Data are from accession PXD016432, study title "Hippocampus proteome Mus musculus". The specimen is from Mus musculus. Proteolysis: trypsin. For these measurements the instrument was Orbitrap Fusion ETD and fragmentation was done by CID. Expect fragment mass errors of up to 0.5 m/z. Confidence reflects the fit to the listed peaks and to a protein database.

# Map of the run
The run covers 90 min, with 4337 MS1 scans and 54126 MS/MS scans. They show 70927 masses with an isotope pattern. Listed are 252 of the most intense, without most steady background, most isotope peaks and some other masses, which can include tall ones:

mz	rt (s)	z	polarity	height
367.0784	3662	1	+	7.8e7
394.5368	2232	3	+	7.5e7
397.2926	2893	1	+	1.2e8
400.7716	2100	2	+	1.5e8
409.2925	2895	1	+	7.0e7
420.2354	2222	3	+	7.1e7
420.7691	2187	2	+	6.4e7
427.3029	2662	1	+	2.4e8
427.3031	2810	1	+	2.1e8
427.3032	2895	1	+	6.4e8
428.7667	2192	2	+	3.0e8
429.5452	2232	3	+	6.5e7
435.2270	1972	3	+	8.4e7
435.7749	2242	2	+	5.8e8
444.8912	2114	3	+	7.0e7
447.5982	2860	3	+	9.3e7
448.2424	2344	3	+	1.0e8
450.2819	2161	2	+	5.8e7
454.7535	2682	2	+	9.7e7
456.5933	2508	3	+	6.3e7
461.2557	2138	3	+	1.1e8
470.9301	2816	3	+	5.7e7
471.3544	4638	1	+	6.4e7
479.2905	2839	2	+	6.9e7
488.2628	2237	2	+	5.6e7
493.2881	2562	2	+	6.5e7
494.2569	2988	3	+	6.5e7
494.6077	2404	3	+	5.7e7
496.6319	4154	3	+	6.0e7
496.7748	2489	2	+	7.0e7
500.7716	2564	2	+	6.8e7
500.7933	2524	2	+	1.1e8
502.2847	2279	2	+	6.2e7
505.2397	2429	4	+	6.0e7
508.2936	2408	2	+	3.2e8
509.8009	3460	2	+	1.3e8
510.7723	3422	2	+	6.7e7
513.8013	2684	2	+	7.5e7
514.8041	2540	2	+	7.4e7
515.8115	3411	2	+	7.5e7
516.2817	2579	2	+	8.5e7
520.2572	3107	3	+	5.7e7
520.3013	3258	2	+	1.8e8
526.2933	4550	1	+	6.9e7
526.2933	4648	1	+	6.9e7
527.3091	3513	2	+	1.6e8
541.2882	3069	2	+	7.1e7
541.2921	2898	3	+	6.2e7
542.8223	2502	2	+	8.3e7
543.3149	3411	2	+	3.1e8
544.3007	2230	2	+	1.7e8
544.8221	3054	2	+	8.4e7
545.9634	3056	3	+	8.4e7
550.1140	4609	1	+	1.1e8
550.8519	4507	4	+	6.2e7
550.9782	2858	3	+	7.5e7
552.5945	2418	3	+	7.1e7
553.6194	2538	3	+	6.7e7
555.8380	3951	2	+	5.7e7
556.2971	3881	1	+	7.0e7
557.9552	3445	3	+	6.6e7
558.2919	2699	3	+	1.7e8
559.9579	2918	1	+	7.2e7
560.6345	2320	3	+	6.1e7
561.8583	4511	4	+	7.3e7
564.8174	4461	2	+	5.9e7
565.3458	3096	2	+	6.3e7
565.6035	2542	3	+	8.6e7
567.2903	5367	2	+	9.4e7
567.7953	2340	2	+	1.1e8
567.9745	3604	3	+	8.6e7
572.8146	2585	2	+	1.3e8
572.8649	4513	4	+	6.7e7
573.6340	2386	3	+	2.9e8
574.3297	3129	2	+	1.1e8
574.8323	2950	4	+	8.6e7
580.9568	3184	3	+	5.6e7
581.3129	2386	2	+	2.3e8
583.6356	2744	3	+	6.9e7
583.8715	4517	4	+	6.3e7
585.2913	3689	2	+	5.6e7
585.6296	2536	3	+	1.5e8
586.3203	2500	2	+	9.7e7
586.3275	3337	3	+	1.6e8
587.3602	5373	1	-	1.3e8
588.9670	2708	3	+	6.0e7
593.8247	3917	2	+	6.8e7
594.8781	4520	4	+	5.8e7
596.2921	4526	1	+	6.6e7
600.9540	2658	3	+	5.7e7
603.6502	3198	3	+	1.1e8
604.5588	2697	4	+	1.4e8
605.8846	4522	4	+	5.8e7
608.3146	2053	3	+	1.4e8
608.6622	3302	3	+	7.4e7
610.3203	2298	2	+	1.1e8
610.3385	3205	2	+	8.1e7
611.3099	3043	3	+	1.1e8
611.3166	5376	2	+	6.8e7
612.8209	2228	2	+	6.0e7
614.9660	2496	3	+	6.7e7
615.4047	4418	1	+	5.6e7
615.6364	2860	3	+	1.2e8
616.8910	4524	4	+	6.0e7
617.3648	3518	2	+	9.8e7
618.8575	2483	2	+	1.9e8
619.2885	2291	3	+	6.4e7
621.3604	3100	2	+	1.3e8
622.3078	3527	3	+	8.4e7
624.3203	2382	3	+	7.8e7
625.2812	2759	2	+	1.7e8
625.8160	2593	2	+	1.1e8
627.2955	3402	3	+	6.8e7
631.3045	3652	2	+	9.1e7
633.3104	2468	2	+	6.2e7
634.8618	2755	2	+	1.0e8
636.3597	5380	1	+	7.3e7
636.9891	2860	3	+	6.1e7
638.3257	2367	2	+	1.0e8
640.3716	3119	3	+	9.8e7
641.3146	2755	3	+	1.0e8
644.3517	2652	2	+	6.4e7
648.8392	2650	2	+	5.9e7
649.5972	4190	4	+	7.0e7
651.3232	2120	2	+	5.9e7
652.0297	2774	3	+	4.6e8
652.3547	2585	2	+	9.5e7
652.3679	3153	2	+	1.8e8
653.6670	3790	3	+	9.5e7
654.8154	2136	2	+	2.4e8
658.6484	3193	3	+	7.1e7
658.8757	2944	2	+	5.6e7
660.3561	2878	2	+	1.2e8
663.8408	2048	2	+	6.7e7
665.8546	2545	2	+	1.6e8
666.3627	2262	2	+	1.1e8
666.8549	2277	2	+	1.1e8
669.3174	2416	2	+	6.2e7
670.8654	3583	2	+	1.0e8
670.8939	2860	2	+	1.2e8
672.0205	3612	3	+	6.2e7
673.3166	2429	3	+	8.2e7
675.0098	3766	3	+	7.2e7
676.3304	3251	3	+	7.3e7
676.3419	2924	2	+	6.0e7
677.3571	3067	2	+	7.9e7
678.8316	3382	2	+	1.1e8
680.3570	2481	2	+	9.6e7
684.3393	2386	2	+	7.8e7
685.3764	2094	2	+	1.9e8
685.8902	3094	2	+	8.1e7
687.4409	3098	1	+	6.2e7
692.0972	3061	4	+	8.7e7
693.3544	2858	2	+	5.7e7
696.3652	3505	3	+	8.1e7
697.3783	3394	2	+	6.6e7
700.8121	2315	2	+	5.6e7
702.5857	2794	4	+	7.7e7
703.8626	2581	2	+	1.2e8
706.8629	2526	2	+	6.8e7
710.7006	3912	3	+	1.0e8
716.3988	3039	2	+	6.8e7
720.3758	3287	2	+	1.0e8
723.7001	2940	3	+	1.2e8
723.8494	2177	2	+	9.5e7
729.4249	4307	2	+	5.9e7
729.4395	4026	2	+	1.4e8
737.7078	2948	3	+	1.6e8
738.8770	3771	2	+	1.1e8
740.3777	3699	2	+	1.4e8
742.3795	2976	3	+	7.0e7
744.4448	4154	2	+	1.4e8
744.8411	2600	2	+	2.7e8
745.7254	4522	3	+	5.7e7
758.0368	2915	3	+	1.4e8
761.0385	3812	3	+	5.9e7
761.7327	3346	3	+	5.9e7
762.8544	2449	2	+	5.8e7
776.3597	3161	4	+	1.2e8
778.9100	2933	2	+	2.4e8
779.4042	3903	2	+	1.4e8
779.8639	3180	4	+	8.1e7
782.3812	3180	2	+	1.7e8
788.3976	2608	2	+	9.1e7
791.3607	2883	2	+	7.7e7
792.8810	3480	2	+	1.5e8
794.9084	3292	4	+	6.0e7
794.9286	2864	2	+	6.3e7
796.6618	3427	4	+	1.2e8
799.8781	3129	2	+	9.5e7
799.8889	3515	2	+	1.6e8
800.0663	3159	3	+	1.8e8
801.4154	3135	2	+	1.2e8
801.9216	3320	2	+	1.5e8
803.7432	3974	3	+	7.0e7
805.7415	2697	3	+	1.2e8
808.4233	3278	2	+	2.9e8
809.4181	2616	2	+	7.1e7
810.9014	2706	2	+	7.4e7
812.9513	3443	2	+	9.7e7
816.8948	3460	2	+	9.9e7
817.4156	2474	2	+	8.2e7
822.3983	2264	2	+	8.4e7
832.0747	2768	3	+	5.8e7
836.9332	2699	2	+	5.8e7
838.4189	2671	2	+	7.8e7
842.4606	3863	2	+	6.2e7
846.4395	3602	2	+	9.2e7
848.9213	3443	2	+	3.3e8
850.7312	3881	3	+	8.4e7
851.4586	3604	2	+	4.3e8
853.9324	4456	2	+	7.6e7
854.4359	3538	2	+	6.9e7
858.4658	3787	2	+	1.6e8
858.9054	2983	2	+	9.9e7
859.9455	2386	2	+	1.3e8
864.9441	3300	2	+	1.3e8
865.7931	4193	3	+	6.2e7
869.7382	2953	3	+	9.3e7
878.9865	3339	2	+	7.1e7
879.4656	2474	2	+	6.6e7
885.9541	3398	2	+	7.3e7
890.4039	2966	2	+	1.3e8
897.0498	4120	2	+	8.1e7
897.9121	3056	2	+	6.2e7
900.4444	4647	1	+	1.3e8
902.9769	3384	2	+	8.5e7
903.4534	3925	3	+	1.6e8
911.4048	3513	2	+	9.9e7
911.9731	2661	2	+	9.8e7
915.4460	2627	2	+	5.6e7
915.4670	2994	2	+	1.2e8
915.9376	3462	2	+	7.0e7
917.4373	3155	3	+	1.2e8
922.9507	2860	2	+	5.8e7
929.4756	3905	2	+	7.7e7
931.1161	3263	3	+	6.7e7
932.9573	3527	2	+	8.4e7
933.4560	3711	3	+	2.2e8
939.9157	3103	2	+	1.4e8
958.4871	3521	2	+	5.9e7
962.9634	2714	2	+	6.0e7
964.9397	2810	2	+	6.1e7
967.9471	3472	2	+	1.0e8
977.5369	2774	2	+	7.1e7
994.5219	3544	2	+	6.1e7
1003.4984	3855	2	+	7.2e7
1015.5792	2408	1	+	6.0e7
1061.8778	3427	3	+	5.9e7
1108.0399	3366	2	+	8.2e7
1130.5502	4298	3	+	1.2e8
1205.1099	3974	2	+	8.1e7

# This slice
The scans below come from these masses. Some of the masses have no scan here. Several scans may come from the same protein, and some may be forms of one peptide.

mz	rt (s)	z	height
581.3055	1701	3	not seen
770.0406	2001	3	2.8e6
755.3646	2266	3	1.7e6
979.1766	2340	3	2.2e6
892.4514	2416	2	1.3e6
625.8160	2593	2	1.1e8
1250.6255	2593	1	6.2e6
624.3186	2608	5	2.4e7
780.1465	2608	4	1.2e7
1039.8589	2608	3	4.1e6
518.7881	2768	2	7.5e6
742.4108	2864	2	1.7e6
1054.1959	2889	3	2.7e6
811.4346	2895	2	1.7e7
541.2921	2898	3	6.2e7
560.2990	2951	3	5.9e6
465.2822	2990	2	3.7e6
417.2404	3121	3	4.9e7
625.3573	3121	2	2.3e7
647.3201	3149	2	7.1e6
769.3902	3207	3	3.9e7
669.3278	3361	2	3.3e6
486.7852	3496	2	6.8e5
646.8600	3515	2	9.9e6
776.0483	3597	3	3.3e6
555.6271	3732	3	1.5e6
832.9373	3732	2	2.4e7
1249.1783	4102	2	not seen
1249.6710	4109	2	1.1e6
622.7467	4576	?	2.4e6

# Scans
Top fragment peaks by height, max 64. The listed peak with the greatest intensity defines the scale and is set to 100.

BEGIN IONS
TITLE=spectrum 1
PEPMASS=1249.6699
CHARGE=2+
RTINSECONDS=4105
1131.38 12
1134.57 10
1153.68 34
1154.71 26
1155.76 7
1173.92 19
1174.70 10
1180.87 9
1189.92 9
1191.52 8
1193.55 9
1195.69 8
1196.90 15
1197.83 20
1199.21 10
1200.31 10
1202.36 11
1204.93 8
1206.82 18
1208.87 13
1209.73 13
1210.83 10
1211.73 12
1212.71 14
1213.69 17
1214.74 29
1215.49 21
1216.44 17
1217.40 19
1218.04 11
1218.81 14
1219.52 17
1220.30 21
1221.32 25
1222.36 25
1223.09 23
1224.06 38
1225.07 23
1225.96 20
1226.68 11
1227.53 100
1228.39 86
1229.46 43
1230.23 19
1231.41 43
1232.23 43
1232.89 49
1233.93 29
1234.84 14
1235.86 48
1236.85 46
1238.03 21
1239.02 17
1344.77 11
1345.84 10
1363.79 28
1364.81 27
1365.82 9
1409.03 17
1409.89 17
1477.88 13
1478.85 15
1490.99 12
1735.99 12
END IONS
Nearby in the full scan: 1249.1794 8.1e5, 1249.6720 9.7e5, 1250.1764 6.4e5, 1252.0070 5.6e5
Assignment: not identified

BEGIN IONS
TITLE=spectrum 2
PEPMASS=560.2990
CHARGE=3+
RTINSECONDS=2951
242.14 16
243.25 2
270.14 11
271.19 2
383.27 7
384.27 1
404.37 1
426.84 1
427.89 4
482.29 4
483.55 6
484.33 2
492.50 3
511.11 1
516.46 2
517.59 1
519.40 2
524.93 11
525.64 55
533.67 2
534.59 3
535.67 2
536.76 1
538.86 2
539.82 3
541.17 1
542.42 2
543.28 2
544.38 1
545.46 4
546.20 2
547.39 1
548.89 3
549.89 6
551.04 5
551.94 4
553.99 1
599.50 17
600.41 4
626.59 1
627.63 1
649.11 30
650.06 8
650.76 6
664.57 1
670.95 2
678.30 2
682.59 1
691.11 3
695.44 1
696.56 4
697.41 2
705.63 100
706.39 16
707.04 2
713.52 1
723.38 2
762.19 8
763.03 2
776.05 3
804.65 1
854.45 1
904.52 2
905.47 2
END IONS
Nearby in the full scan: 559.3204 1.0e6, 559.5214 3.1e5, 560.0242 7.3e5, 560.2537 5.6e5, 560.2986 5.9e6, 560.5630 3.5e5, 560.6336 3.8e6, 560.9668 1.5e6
Assignment: [Carbamidomethyl]-VLLVVDEPHTDWAK [85%]
Identified fragments: a2 242.14 | b2 270.14 | b3 383.27 | b3 isotope 384.27 | y7^2+ 427.89 | b4 482.29 | y8^2+ 492.50 | y4 519.40 | y9^2+ 549.89 | y10^2+ 599.50 | y11^2+ 649.11 | y12^2+ 705.63

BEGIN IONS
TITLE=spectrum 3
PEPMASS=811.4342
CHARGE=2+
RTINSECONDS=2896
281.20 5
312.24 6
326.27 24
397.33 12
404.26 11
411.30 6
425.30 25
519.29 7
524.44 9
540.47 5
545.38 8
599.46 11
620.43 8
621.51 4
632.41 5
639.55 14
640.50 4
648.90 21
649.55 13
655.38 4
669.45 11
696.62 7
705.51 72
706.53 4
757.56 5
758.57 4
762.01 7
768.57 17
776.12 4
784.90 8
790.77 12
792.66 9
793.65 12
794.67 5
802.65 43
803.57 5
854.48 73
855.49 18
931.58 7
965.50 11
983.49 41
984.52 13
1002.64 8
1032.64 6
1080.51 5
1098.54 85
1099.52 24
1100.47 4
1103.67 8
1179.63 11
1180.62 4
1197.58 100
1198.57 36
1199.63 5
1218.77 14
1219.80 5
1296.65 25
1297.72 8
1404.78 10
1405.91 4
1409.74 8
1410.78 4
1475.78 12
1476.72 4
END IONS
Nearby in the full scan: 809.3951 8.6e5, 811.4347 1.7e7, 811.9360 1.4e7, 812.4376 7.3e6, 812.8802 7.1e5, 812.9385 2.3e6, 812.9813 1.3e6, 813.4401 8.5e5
Against scan 2, the neutral mass is about 57.02 Da lighter. Recurring here: that scan's y4, y10^2+, y11^2+ and y12^2+. Shifted by that mass: that scan's b3 to 326.27, b4 to 425.30.
Assignment: VLLVVDEPHTDWAK [99%]
Identified fragments: b3 326.27 | a4 397.33 | y3 404.26 | b4 425.30 | y4 519.29 | b5 524.44 | y10^2+ 599.46 | y5 620.43 | b6 639.55 | b6 isotope 640.50 | y11^2+ 648.90 | y12^2+ 705.51 | y6 757.56 | y13^2+ 762.01 | b7 768.57 | precursor-H2O^2+ 802.65 | y7 854.48 | y7 isotope 855.49 | y8-H2O 965.50 | y8 983.49 | y8 isotope 984.52 | b9 1002.64 | y9-H2O 1080.51 | y9 1098.54 | y9 isotope 1099.52 | b10 1103.67 | y10-H2O 1179.63 | y10 1197.58 | y10 isotope 1198.57 | b11 1218.77 | b11 isotope 1219.80 | y11 1296.65 | y11 isotope 1297.72 | b12 1404.78 | b12 isotope 1405.91 | y12 1409.74 | y12 isotope 1410.78 | b13 1475.78 | b13 isotope 1476.72

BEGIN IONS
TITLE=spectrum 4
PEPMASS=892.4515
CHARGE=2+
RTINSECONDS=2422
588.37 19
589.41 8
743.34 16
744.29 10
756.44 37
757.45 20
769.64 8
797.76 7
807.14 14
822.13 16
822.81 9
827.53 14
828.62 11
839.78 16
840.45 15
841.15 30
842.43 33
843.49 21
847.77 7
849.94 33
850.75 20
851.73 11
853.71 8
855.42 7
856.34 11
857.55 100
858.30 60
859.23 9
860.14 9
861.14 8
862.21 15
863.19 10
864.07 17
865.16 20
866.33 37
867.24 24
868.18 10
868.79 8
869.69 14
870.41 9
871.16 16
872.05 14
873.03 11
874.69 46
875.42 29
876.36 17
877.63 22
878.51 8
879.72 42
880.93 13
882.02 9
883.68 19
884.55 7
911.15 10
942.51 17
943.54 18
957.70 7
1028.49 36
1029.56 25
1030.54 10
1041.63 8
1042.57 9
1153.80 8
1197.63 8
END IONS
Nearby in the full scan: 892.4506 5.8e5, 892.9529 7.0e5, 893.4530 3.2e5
Assignment: [Carbamyl]-QTAASAGLVDAPAPSAASR [40%]
Identified fragments: y6 588.37 | y6 isotope 589.41 | b8 743.34 | y8 756.44 | y8 isotope 757.45 | y18^2+ 807.14 | y9 827.53 | b9 842.43 | b9 isotope 843.49 | precursor-H2O^2+ 883.68 | y10 942.51 | b11 1028.49 | b11 isotope 1029.56 | y11 1041.63

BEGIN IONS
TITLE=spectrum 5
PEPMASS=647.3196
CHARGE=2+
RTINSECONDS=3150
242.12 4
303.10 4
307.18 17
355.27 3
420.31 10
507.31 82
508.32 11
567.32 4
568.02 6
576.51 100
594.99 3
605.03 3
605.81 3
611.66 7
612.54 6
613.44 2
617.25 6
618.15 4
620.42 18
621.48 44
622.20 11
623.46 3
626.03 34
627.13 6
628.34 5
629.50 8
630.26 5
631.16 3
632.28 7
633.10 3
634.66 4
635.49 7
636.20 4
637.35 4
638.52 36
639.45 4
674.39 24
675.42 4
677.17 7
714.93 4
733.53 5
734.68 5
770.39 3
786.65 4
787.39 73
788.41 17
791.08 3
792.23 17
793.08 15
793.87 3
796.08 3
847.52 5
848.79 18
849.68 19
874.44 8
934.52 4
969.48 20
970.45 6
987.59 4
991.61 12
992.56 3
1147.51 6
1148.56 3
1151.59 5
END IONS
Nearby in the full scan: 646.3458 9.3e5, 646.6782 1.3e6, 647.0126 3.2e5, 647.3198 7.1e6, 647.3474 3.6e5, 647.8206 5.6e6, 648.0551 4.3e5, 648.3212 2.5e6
Assignment: [Carbamyl]-VC[Carbamidomethyl]GSNLLSIC[Carbamidomethyl]K [90%]
Identified fragments: b2 303.10 | y2 307.18 | y3 420.31 | y4 507.31 | y4 isotope 508.32 | y10^2+ 576.51 | y5 620.42 | precursor-H2O^2+ 638.52 | b6 674.39 | b6 isotope 675.42 | y6 733.53 | b7-NH3 770.39 | b7 787.39 | b7 isotope 788.41 | y7 847.52 | b8 874.44 | y8 934.52 | b9-H2O 969.48 | b9 987.59 | y9 991.61 | y9 isotope 992.56 | b10 1147.51 | b10 isotope 1148.56 | y10 1151.59

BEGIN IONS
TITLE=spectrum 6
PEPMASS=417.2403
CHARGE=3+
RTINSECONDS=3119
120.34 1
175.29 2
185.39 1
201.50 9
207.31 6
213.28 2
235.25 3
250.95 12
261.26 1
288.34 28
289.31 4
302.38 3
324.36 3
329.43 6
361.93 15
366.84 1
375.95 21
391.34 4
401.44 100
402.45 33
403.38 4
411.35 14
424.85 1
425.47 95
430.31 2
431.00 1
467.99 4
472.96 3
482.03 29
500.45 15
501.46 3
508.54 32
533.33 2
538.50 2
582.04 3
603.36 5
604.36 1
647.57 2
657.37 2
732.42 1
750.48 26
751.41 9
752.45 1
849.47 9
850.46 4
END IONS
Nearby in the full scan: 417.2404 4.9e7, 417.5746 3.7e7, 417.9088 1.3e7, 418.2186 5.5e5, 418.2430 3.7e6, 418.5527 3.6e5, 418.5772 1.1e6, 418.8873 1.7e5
Assignment: SFRPDFVLIR [99%]
Identified fragments: y3^2+ 201.50 | a2 207.31 | b2 235.25 | y4^2+ 250.95 | y2 288.34 | b5^2+ 302.38 | y5^2+ 324.36 | b6^2+ 375.95 | b3 391.34 | y3 401.44 | y3 isotope 402.45 | precursor-H2O^3+ 411.35 | b7^2+ 425.47 | y7^2+ 430.31 | b8-H2O^2+ 472.96 | b8^2+ 482.03 | y4 500.45 | y4 isotope 501.46 | y8^2+ 508.54 | y9^2+ 582.04 | b5 603.36 | b5 isotope 604.36 | y5 647.57 | b6 750.48 | b6 isotope 751.41 | b7 849.47 | b7 isotope 850.46

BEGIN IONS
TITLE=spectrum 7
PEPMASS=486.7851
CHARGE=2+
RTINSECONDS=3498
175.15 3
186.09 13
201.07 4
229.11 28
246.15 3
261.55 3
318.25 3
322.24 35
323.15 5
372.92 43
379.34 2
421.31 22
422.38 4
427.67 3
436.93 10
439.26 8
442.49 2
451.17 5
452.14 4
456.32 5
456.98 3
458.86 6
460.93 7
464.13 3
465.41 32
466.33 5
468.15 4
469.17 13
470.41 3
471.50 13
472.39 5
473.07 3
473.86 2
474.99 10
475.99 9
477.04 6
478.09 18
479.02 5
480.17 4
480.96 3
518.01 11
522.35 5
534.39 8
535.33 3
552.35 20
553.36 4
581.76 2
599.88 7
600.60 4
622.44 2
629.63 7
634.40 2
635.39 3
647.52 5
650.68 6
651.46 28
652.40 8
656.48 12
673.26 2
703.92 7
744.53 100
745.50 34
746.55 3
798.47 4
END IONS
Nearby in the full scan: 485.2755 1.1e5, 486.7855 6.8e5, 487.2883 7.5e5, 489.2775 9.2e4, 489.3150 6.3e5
Assignment: [Carbamyl]-GQPLLVFR [85%]
Identified fragments: y1 175.15 | a2 201.07 | b2 229.11 | y2 322.24 | y6^2+ 372.92 | y3 421.31 | y3 isotope 422.38 | y7^2+ 436.93 | b4 439.26 | precursor-H2O^2+ 478.09 | b5 552.35 | b5 isotope 553.36 | b6-NH3 634.40 | y5 647.52 | b6 651.46 | b6 isotope 652.40 | y6 744.53 | y6 isotope 745.50 | b7 798.47

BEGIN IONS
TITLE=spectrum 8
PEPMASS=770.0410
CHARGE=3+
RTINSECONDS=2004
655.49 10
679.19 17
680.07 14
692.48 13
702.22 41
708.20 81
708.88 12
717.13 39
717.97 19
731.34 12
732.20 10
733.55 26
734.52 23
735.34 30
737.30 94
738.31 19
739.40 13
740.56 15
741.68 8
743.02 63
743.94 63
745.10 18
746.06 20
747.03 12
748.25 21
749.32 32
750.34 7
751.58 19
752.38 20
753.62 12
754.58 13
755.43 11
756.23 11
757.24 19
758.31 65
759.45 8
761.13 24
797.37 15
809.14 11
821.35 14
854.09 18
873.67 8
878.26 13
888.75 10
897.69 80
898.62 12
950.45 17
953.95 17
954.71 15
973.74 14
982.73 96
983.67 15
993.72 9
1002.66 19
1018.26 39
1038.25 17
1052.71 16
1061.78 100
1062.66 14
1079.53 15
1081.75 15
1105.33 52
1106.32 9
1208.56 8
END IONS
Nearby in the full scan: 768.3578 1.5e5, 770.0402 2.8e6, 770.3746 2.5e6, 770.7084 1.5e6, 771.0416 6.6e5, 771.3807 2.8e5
Assignment: VSSAGLSLKKEEEEEEEEASK [99%]
Identified fragments: y6 or b19^3+ 692.48 | y19^3+ 708.20 | y12^2+ 733.55 | y20^3+ 737.30 | y13^2+ 797.37 | b15^2+ 809.14 | y7 821.35 | y14^2+ 854.09 | b16^2+ 873.67 | y15^2+ 897.69 | y8 950.45 | y16^2+ 953.95 | y17^2+ 982.73 | b18^2+ 1002.66 | y18^2+ 1018.26 | b19^2+ 1038.25 | y19^2+ 1061.78 | y9 1079.53 | b20^2+ 1081.75 | y20^2+ 1105.33 | y10 1208.56

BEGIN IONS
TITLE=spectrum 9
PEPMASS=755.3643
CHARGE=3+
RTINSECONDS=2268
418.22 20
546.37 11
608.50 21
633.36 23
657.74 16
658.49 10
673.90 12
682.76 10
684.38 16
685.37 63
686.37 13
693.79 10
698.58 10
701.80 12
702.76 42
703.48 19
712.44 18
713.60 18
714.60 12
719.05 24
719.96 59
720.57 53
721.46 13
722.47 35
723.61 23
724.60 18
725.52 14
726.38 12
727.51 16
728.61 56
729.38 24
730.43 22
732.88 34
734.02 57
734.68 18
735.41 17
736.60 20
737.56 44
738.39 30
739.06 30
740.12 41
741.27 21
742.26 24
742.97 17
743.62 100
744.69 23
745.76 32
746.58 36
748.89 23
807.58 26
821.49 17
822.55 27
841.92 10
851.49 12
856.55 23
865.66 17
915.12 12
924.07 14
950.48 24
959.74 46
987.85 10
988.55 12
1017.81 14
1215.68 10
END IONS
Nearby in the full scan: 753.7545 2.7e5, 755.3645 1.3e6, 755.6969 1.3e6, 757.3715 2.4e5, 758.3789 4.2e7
Assignment: [Carbamyl]-KAEGATLSNATGAVESTSQAGDR [60%]
Identified fragments: y4 418.22 | y5 546.37 | b13^2+ 608.50 | y6 633.36 | b14^2+ 657.74 | b15^2+ 722.47 | y8 821.49 | b19^2+ 924.07 | y9 950.48 | b20^2+ 959.74 | b13 1215.68

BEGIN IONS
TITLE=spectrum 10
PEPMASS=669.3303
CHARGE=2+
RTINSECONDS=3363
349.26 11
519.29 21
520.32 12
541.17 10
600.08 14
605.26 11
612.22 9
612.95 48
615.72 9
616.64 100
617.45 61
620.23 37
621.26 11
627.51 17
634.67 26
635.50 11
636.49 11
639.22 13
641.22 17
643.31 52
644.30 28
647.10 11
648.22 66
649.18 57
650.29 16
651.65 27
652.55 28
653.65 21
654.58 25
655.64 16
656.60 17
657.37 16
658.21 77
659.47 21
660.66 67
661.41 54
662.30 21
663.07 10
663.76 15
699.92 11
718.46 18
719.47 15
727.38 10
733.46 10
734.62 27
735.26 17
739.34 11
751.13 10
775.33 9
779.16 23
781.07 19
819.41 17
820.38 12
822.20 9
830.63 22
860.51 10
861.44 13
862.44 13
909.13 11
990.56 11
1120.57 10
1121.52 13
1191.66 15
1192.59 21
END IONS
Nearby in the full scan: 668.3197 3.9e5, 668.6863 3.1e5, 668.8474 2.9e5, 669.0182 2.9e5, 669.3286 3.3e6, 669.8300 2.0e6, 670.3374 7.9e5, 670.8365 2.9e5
Assignment: [Carbamyl]-AYAQQLTDWAK [40%]
Identified fragments: b3 349.26 | y4 519.29 | b5 605.26 | y5 620.23 | y5 isotope 621.26 | precursor-H2O^2+ 660.66 | b6 718.46 | y6 733.46 | b7 819.41 | y7 861.44 | b9 1120.57 | b10 1191.66

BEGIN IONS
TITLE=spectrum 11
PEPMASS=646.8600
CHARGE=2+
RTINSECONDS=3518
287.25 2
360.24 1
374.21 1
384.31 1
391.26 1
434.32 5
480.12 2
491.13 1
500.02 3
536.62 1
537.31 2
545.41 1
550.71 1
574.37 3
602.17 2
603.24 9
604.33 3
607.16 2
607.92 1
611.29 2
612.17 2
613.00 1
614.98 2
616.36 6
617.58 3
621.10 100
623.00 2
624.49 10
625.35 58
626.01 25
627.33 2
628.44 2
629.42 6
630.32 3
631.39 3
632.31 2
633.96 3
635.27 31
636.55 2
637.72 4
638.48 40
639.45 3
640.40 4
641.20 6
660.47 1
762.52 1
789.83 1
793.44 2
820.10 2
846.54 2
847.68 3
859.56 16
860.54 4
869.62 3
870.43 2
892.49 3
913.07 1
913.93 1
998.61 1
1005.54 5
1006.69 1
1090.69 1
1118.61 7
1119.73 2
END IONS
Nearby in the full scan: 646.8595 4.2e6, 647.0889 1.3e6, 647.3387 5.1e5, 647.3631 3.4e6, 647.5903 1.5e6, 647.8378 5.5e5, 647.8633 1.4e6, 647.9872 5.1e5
Assignment: [Carbamyl]-SFRPDFVLIR [50%]
Identified fragments: b3 434.32 | y7 859.56 | y7 isotope 860.54 | b7 892.49 | b8 1005.54 | b8 isotope 1006.69 | b9 1118.61 | b9 isotope 1119.73

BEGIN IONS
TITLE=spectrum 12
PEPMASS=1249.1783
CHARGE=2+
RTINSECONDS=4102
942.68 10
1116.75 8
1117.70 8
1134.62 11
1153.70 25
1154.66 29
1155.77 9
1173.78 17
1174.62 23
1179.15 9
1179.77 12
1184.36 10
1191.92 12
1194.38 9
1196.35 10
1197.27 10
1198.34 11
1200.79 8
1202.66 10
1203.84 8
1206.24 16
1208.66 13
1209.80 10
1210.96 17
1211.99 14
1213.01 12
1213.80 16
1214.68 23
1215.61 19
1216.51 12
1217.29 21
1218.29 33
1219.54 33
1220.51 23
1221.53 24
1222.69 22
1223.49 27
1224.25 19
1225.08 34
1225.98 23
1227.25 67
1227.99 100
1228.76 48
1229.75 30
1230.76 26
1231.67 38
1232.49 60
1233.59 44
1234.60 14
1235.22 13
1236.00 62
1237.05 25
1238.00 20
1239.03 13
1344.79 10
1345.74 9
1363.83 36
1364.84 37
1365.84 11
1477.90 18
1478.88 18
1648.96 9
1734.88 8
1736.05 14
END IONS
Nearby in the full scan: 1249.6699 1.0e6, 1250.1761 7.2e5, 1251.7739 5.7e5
Assignment: FSTGGLSISGLNPLPNPSYLLPPR [90%]
Identified fragments: y8 942.68 | b12-H2O 1116.75 | b12 1134.62 | y10 1153.70 | b13-NH3 1214.68 | b13-NH3 isotope 1215.61 | b13 1231.67 | b14 1344.79 | b14 isotope 1345.74 | y12 1363.83 | y12 isotope 1364.84 | y13 1477.90 | y13 isotope 1478.88 | y16 1734.88

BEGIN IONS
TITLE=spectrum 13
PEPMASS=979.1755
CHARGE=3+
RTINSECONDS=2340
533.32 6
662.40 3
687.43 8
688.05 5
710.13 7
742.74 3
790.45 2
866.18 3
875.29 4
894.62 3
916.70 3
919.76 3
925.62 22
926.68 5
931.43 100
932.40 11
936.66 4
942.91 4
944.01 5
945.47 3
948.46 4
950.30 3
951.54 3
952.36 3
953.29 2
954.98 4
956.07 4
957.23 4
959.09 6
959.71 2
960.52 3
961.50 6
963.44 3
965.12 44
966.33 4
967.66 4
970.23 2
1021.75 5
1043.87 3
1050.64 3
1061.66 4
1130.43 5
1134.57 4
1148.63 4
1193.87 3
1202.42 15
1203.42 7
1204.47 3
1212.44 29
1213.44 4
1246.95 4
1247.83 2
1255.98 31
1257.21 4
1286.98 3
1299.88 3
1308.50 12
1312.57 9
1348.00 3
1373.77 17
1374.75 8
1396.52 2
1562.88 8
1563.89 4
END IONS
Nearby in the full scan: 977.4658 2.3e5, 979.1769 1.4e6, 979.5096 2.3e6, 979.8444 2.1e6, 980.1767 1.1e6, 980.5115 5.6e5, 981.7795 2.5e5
Assignment: [Carbamyl]-TPALSPQRPLTTQQPQSGTLKEPDSSK [80%]
Identified fragments: y5 533.32 | y6 662.40 | y13^2+ 687.43 | y7 790.45 | y16^2+ 866.18 | y17^2+ 916.70 | y26-H2O^3+ or y26-NH3^3+ 925.62 | y26^3+ 931.43 | y19^2+ 1021.75 | y10 1061.66 | y11 1148.63 | b22^2+ 1202.42 | y22^2+ 1212.44 | y23^2+ 1255.98 | b24^2+ 1308.50 | y24^2+ 1312.57 | y25^2+ 1348.00 | y13 1373.77 | y13 isotope 1374.75 | y26^2+ 1396.52 | b14 1562.88 | b14 isotope 1563.89

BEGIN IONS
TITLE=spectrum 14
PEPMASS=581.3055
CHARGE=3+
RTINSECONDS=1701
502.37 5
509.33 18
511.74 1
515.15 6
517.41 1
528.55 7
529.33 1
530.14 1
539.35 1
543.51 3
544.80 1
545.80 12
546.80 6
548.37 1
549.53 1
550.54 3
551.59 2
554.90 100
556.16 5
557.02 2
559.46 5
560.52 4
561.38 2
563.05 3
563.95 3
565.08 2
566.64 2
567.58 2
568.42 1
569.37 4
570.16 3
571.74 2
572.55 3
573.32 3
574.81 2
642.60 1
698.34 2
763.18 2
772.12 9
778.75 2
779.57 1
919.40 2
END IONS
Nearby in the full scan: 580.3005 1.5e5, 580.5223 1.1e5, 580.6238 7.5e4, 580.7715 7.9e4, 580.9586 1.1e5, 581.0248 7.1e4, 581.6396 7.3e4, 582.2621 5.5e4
Assignment: no reliable match

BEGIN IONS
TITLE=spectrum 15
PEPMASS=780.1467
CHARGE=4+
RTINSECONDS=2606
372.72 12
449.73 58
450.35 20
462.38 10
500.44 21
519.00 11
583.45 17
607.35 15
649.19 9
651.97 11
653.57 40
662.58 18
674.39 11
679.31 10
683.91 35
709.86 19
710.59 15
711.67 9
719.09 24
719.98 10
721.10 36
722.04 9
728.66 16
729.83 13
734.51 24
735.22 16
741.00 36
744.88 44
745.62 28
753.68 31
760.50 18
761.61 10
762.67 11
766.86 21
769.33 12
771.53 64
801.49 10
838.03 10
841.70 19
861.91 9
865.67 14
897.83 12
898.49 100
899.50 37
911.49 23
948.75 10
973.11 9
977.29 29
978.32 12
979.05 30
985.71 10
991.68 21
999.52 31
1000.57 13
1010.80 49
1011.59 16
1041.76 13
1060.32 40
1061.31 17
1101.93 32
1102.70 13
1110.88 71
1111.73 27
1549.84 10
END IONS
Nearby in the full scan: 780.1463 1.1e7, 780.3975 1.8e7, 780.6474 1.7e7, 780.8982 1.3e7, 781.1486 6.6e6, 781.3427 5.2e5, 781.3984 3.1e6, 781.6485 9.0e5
Assignment: ALSDHHVYLEGTLLKPNMVTPGHAC[Carbamidomethyl]TQK [99%]
Identified fragments: y6^2+ 372.72 | y8^2+ 449.73 | b8^2+ 462.38 | y9^2+ 500.44 | b9^2+ 519.00 | b10^2+ 583.45 | y5 607.35 | y18^3+ 651.97 | b12^2+ 662.58 | b13^2+ 719.09 | y13^2+ 721.10 | b20^3+ 741.00 | b7 760.50 | b7 isotope 761.61 | y7 801.49 | b23^3+ 838.03 | y15^2+ 841.70 | y23^3+ 865.67 | y16^2+ 897.83 | y8 898.49 | y8 isotope 899.50 | y24^3+ 911.49 | y17^2+ or b26^3+ 948.75 | y18^2+ 977.29 | y9 999.52 | y9 isotope 1000.57 | b18^2+ 1010.80 | y19^2+ 1041.76 | b19^2+ 1060.32 | b20^2+ 1110.88 | b14 1549.84

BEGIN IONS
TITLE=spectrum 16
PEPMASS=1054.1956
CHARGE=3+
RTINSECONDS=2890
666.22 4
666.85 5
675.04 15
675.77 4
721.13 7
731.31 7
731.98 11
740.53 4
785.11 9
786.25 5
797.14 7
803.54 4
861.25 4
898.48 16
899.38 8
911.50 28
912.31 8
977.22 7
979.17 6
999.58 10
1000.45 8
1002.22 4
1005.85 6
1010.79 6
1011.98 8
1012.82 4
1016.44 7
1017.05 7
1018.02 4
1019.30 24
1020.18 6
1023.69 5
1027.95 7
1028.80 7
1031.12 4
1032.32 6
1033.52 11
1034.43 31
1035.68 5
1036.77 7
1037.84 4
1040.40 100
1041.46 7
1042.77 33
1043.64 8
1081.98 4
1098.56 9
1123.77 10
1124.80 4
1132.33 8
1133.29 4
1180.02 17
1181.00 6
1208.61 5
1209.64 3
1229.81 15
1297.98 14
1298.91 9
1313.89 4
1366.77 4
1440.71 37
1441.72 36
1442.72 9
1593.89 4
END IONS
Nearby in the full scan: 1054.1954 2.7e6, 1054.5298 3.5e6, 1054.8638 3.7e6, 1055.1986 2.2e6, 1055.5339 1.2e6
Assignment: [Carbamyl]-ALSDHHVYLEGTLLKPNMVTPGHAC[Carbamidomethyl]TQK [30%]
Identified fragments: b12-H2O^2+ 675.04 | b13^2+ 740.53 | y14^2+ 785.11 | b14^2+ 797.14 | b7 803.54 | b15^2+ 861.25 | y8 898.48 | y8 isotope 899.38 | y24^3+ 911.50 | y18^2+ 977.22 | y9 999.58 | y9 isotope 1000.45 | y10 1098.56 | b20^2+ 1132.33 | y21^2+ 1180.02 | b10 1208.61 | b10 isotope 1209.64 | y23^2+ 1297.98 | y13 1440.71 | y13 isotope 1441.72

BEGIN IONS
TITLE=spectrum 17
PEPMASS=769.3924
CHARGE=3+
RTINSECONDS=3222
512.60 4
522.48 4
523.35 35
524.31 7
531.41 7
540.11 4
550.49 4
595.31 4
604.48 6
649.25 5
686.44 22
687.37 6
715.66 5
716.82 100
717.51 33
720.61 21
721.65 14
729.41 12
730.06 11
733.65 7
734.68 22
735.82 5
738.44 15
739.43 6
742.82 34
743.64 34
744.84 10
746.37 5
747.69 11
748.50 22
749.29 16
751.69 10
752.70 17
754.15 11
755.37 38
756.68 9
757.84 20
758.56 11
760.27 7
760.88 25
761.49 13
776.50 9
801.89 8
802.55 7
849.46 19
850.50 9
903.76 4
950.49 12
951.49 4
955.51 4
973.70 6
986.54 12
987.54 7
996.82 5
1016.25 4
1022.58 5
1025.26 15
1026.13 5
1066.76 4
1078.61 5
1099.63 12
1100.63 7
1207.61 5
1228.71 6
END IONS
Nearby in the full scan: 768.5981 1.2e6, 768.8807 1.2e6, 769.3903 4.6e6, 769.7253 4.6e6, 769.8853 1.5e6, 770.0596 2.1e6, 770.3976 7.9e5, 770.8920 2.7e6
Assignment: [Carbamyl]-TLGGEKFPLIEQTYYPNHR [85%]
Identified fragments: y4 523.35 | y4 isotope 524.31 | b10^2+ 550.49 | y9^2+ 604.48 | y5 686.44 | y5 isotope 687.37 | y11^2+ 717.51 | b13-H2O^2+ 720.61 | b13^2+ 729.41 | b7 776.50 | y6 849.46 | y6 isotope 850.50 | y14^2+ 903.76 | y7 950.49 | y7 isotope 951.49 | b9 986.54 | y17^2+ 1025.26 | b18^2+ 1066.76 | y8 1078.61 | b10 1099.63 | b10 isotope 1100.63 | y9 1207.61 | b11 1228.71

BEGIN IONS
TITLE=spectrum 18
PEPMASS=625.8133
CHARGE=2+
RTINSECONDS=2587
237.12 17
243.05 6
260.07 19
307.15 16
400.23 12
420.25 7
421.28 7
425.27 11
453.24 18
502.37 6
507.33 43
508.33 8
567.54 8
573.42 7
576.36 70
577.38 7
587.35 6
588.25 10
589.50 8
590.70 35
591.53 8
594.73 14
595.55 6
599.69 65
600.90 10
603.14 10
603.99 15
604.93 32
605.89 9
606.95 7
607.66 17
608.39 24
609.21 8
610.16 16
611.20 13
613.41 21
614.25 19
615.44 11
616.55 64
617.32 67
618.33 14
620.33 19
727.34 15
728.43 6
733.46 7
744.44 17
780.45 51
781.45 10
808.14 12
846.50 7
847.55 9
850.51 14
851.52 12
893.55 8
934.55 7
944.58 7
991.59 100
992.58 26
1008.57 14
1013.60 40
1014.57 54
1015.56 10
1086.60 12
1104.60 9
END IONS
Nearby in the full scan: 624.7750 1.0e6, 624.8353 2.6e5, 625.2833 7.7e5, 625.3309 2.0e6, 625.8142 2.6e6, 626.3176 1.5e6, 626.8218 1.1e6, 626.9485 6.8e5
Compared with scan 5, the neutral mass is about 43.01 Da lighter. The peaks in common include that scan's y3, y4, y5, y6, y7, y8, y9 and y10^2+. Shifted by that mass: scan 5's b2 to 260.07, b7 to 744.44, b9 to 944.58, b10 to 1104.60.
Assignment: VC[Carbamidomethyl]GSNLLSIC[Carbamidomethyl]K [99%]
Identified fragments: b2 260.07 | y2 307.15 | y3 420.25 | y4 507.33 | y4 isotope 508.33 | y10^2+ 576.36 | precursor-H2O^2+ 616.55 | y5 620.33 | b7-NH3 727.34 | b7-NH3 isotope 728.43 | y6 733.46 | b7 744.44 | y7 847.55 | y8 934.55 | b9 944.58 | y9 991.59 | y9 isotope 992.58 | b10-H2O 1086.60 | b10 1104.60

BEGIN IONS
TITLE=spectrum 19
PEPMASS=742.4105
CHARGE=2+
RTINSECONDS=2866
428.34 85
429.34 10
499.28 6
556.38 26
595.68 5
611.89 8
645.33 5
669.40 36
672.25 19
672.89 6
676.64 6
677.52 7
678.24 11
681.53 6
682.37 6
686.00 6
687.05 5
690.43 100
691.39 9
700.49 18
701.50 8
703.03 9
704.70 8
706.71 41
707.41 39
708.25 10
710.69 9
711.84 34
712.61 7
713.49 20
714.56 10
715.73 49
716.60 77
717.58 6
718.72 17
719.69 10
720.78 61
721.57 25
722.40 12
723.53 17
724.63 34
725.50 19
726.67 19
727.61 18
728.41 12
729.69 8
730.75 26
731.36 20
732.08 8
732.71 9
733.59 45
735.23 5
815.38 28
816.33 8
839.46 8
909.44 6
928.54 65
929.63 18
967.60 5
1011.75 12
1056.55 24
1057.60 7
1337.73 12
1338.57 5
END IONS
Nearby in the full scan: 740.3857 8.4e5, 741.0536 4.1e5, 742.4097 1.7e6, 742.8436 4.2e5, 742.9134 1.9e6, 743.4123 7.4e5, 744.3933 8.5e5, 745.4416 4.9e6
Assignment: [Carbamyl]-GDVTTQVALQPALK [35%]
Identified fragments: y4 428.34 | y4 isotope 429.34 | b5-H2O 499.28 | y5 556.38 | b6 645.33 | y6 669.40 | precursor-H2O^2+ 733.59 | b8 815.38 | b8 isotope 816.33 | y8 839.46 | b9 928.54 | b9 isotope 929.63 | y9 967.60 | b10 1056.55 | b10 isotope 1057.60 | b13 1337.73 | b13 isotope 1338.57

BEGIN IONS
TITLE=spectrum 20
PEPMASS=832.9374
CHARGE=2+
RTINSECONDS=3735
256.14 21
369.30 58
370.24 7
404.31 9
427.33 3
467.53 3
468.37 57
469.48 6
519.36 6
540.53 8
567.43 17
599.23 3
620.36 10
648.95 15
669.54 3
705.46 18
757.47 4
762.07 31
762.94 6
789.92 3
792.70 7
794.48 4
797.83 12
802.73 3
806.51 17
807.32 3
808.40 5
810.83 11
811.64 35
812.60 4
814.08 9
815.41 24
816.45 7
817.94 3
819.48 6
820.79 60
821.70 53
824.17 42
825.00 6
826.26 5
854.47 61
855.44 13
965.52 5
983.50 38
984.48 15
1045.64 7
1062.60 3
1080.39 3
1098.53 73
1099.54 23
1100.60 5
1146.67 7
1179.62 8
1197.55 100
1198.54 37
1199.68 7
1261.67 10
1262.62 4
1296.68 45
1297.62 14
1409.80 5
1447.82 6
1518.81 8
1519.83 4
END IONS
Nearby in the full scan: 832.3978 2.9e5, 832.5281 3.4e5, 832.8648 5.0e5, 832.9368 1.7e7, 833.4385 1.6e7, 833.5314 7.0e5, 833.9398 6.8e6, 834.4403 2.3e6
Against scan 2, the neutral mass is about 14.01 Da lighter. Shared peaks include scan 2's y4, y10^2+, y11^2+ and y12^2+. Shifted by that mass: scan 2's b2 to 256.14, b3 to 369.30, b4 to 468.37.
Assignment: [Carbamyl]-VLLVVDEPHTDWAK [90%]
Identified fragments: b2 256.14 | b3 369.30 | b3 isotope 370.24 | y3 404.31 | b4 468.37 | b4 isotope 469.48 | y4 519.36 | b5 567.43 | y10^2+ 599.23 | y5 620.36 | y11^2+ 648.95 | y12^2+ 705.46 | y6 757.47 | y13^2+ 762.07 | b7-NH3 794.48 | b7 811.64 | b7 isotope 812.60 | precursor-H2O^2+ 824.17 | y7 854.47 | y7 isotope 855.44 | y8-H2O 965.52 | y8 983.50 | y8 isotope 984.48 | b9 1045.64 | y9 1098.53 | y9 isotope 1099.54 | b10 1146.67 | y10-H2O 1179.62 | y10 1197.55 | y10 isotope 1198.54 | b11 1261.67 | b11 isotope 1262.62 | y11 1296.68 | y11 isotope 1297.62 | y12 1409.80 | b12 1447.82 | b13 1518.81 | b13 isotope 1519.83

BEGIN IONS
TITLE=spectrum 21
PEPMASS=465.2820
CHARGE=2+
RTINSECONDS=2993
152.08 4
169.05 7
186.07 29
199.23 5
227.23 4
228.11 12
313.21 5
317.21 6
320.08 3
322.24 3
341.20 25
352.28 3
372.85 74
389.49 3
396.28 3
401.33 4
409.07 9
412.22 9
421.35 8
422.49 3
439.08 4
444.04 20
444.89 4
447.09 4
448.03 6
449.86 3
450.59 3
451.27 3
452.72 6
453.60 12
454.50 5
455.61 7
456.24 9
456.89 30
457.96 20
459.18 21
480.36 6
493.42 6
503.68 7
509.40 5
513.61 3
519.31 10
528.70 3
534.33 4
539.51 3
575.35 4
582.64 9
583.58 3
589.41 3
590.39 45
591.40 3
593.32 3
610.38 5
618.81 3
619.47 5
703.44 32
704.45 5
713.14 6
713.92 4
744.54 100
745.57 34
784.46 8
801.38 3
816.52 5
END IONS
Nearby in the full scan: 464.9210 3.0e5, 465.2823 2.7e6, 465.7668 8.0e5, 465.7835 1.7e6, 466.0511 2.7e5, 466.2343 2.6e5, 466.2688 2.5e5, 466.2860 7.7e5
Against scan 7, this peptide measures about 43.01 Da lighter. Recurring here: scan 7's y2, y3, y6 and y6^2+. Moved by the same mass: scan 7's b2 to 186.07, b4 to 396.28, b5 to 509.40.
Assignment: GQPLLVFR [95%]
Identified fragments: b2-NH3 169.05 | b2 186.07 | y2 322.24 | y6^2+ 372.85 | b4 396.28 | y3 421.35 | y3 isotope 422.49 | precursor-H2O^2+ 456.24 | b5 509.40 | y4 534.33 | b6-H2O 590.39 | y6 744.54 | y6 isotope 745.57

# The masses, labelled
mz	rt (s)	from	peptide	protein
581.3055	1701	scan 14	unassigned	-
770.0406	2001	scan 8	VSSAGLSLKKEEEEEEEEASK	Ina
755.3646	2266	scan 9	[Carbamyl]-KAEGATLSNATGAVESTSQAGDR (uncertain)	Pacsin1, if the peptide is right
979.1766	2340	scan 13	[Carbamyl]-TPALSPQRPLTTQQPQSGTLKEPDSSK (uncertain)	Syn2, if the peptide is right
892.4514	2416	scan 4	[Carbamyl]-QTAASAGLVDAPAPSAASR (only a guess)	Syn2, if the peptide is right
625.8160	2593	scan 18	VC[Carbamidomethyl]GSNLLSIC[Carbamidomethyl]K	Plp1
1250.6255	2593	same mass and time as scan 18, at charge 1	VC[Carbamidomethyl]GSNLLSIC[Carbamidomethyl]K	Plp1
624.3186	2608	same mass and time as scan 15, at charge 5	ALSDHHVYLEGTLLKPNMVTPGHAC[Carbamidomethyl]TQK	Aldoa
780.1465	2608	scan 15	ALSDHHVYLEGTLLKPNMVTPGHAC[Carbamidomethyl]TQK	Aldoa
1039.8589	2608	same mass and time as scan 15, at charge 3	ALSDHHVYLEGTLLKPNMVTPGHAC[Carbamidomethyl]TQK	Aldoa
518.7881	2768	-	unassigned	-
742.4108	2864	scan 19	[Carbamyl]-GDVTTQVALQPALK (only a guess)	Sod2, if the peptide is right
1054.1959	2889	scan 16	[Carbamyl]-ALSDHHVYLEGTLLKPNMVTPGHAC[Carbamidomethyl]TQK (only a guess)	Aldoa, if the peptide is right
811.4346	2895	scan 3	VLLVVDEPHTDWAK	Syn2
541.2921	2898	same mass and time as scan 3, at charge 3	VLLVVDEPHTDWAK	Syn2
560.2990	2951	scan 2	[Carbamidomethyl]-VLLVVDEPHTDWAK	Syn2
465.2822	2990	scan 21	GQPLLVFR	Phgdh
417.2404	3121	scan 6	SFRPDFVLIR	Syn2
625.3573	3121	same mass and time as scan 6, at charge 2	SFRPDFVLIR	Syn2
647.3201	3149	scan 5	[Carbamyl]-VC[Carbamidomethyl]GSNLLSIC[Carbamidomethyl]K	Plp1
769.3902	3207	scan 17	[Carbamyl]-TLGGEKFPLIEQTYYPNHR	Syn2
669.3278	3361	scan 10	[Carbamyl]-AYAQQLTDWAK (only a guess)	Pacsin1, if the peptide is right
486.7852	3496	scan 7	[Carbamyl]-GQPLLVFR	Phgdh
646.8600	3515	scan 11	[Carbamyl]-SFRPDFVLIR (only a guess)	Syn2, if the peptide is right
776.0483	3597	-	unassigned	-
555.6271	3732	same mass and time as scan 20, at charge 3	[Carbamyl]-VLLVVDEPHTDWAK	Syn2
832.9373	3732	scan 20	[Carbamyl]-VLLVVDEPHTDWAK	Syn2
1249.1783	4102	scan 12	FSTGGLSISGLNPLPNPSYLLPPR	Ina
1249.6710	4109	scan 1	unassigned	-
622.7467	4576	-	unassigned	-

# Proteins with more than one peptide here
- Scans 2, 3, 6, 17 and 20: 3 peptides of Synapsin-2 (Syn2, Q64332). These scans cover residues 116-129, 178-187 and 239-257 of its 586 residues. Scans 4, 11 and 13 may belong here too.
- Scans 8 and 12: 2 peptides of Alpha-internexin (Ina, P46660). These scans cover residues 407-430 and 439-459 of its 501 residues.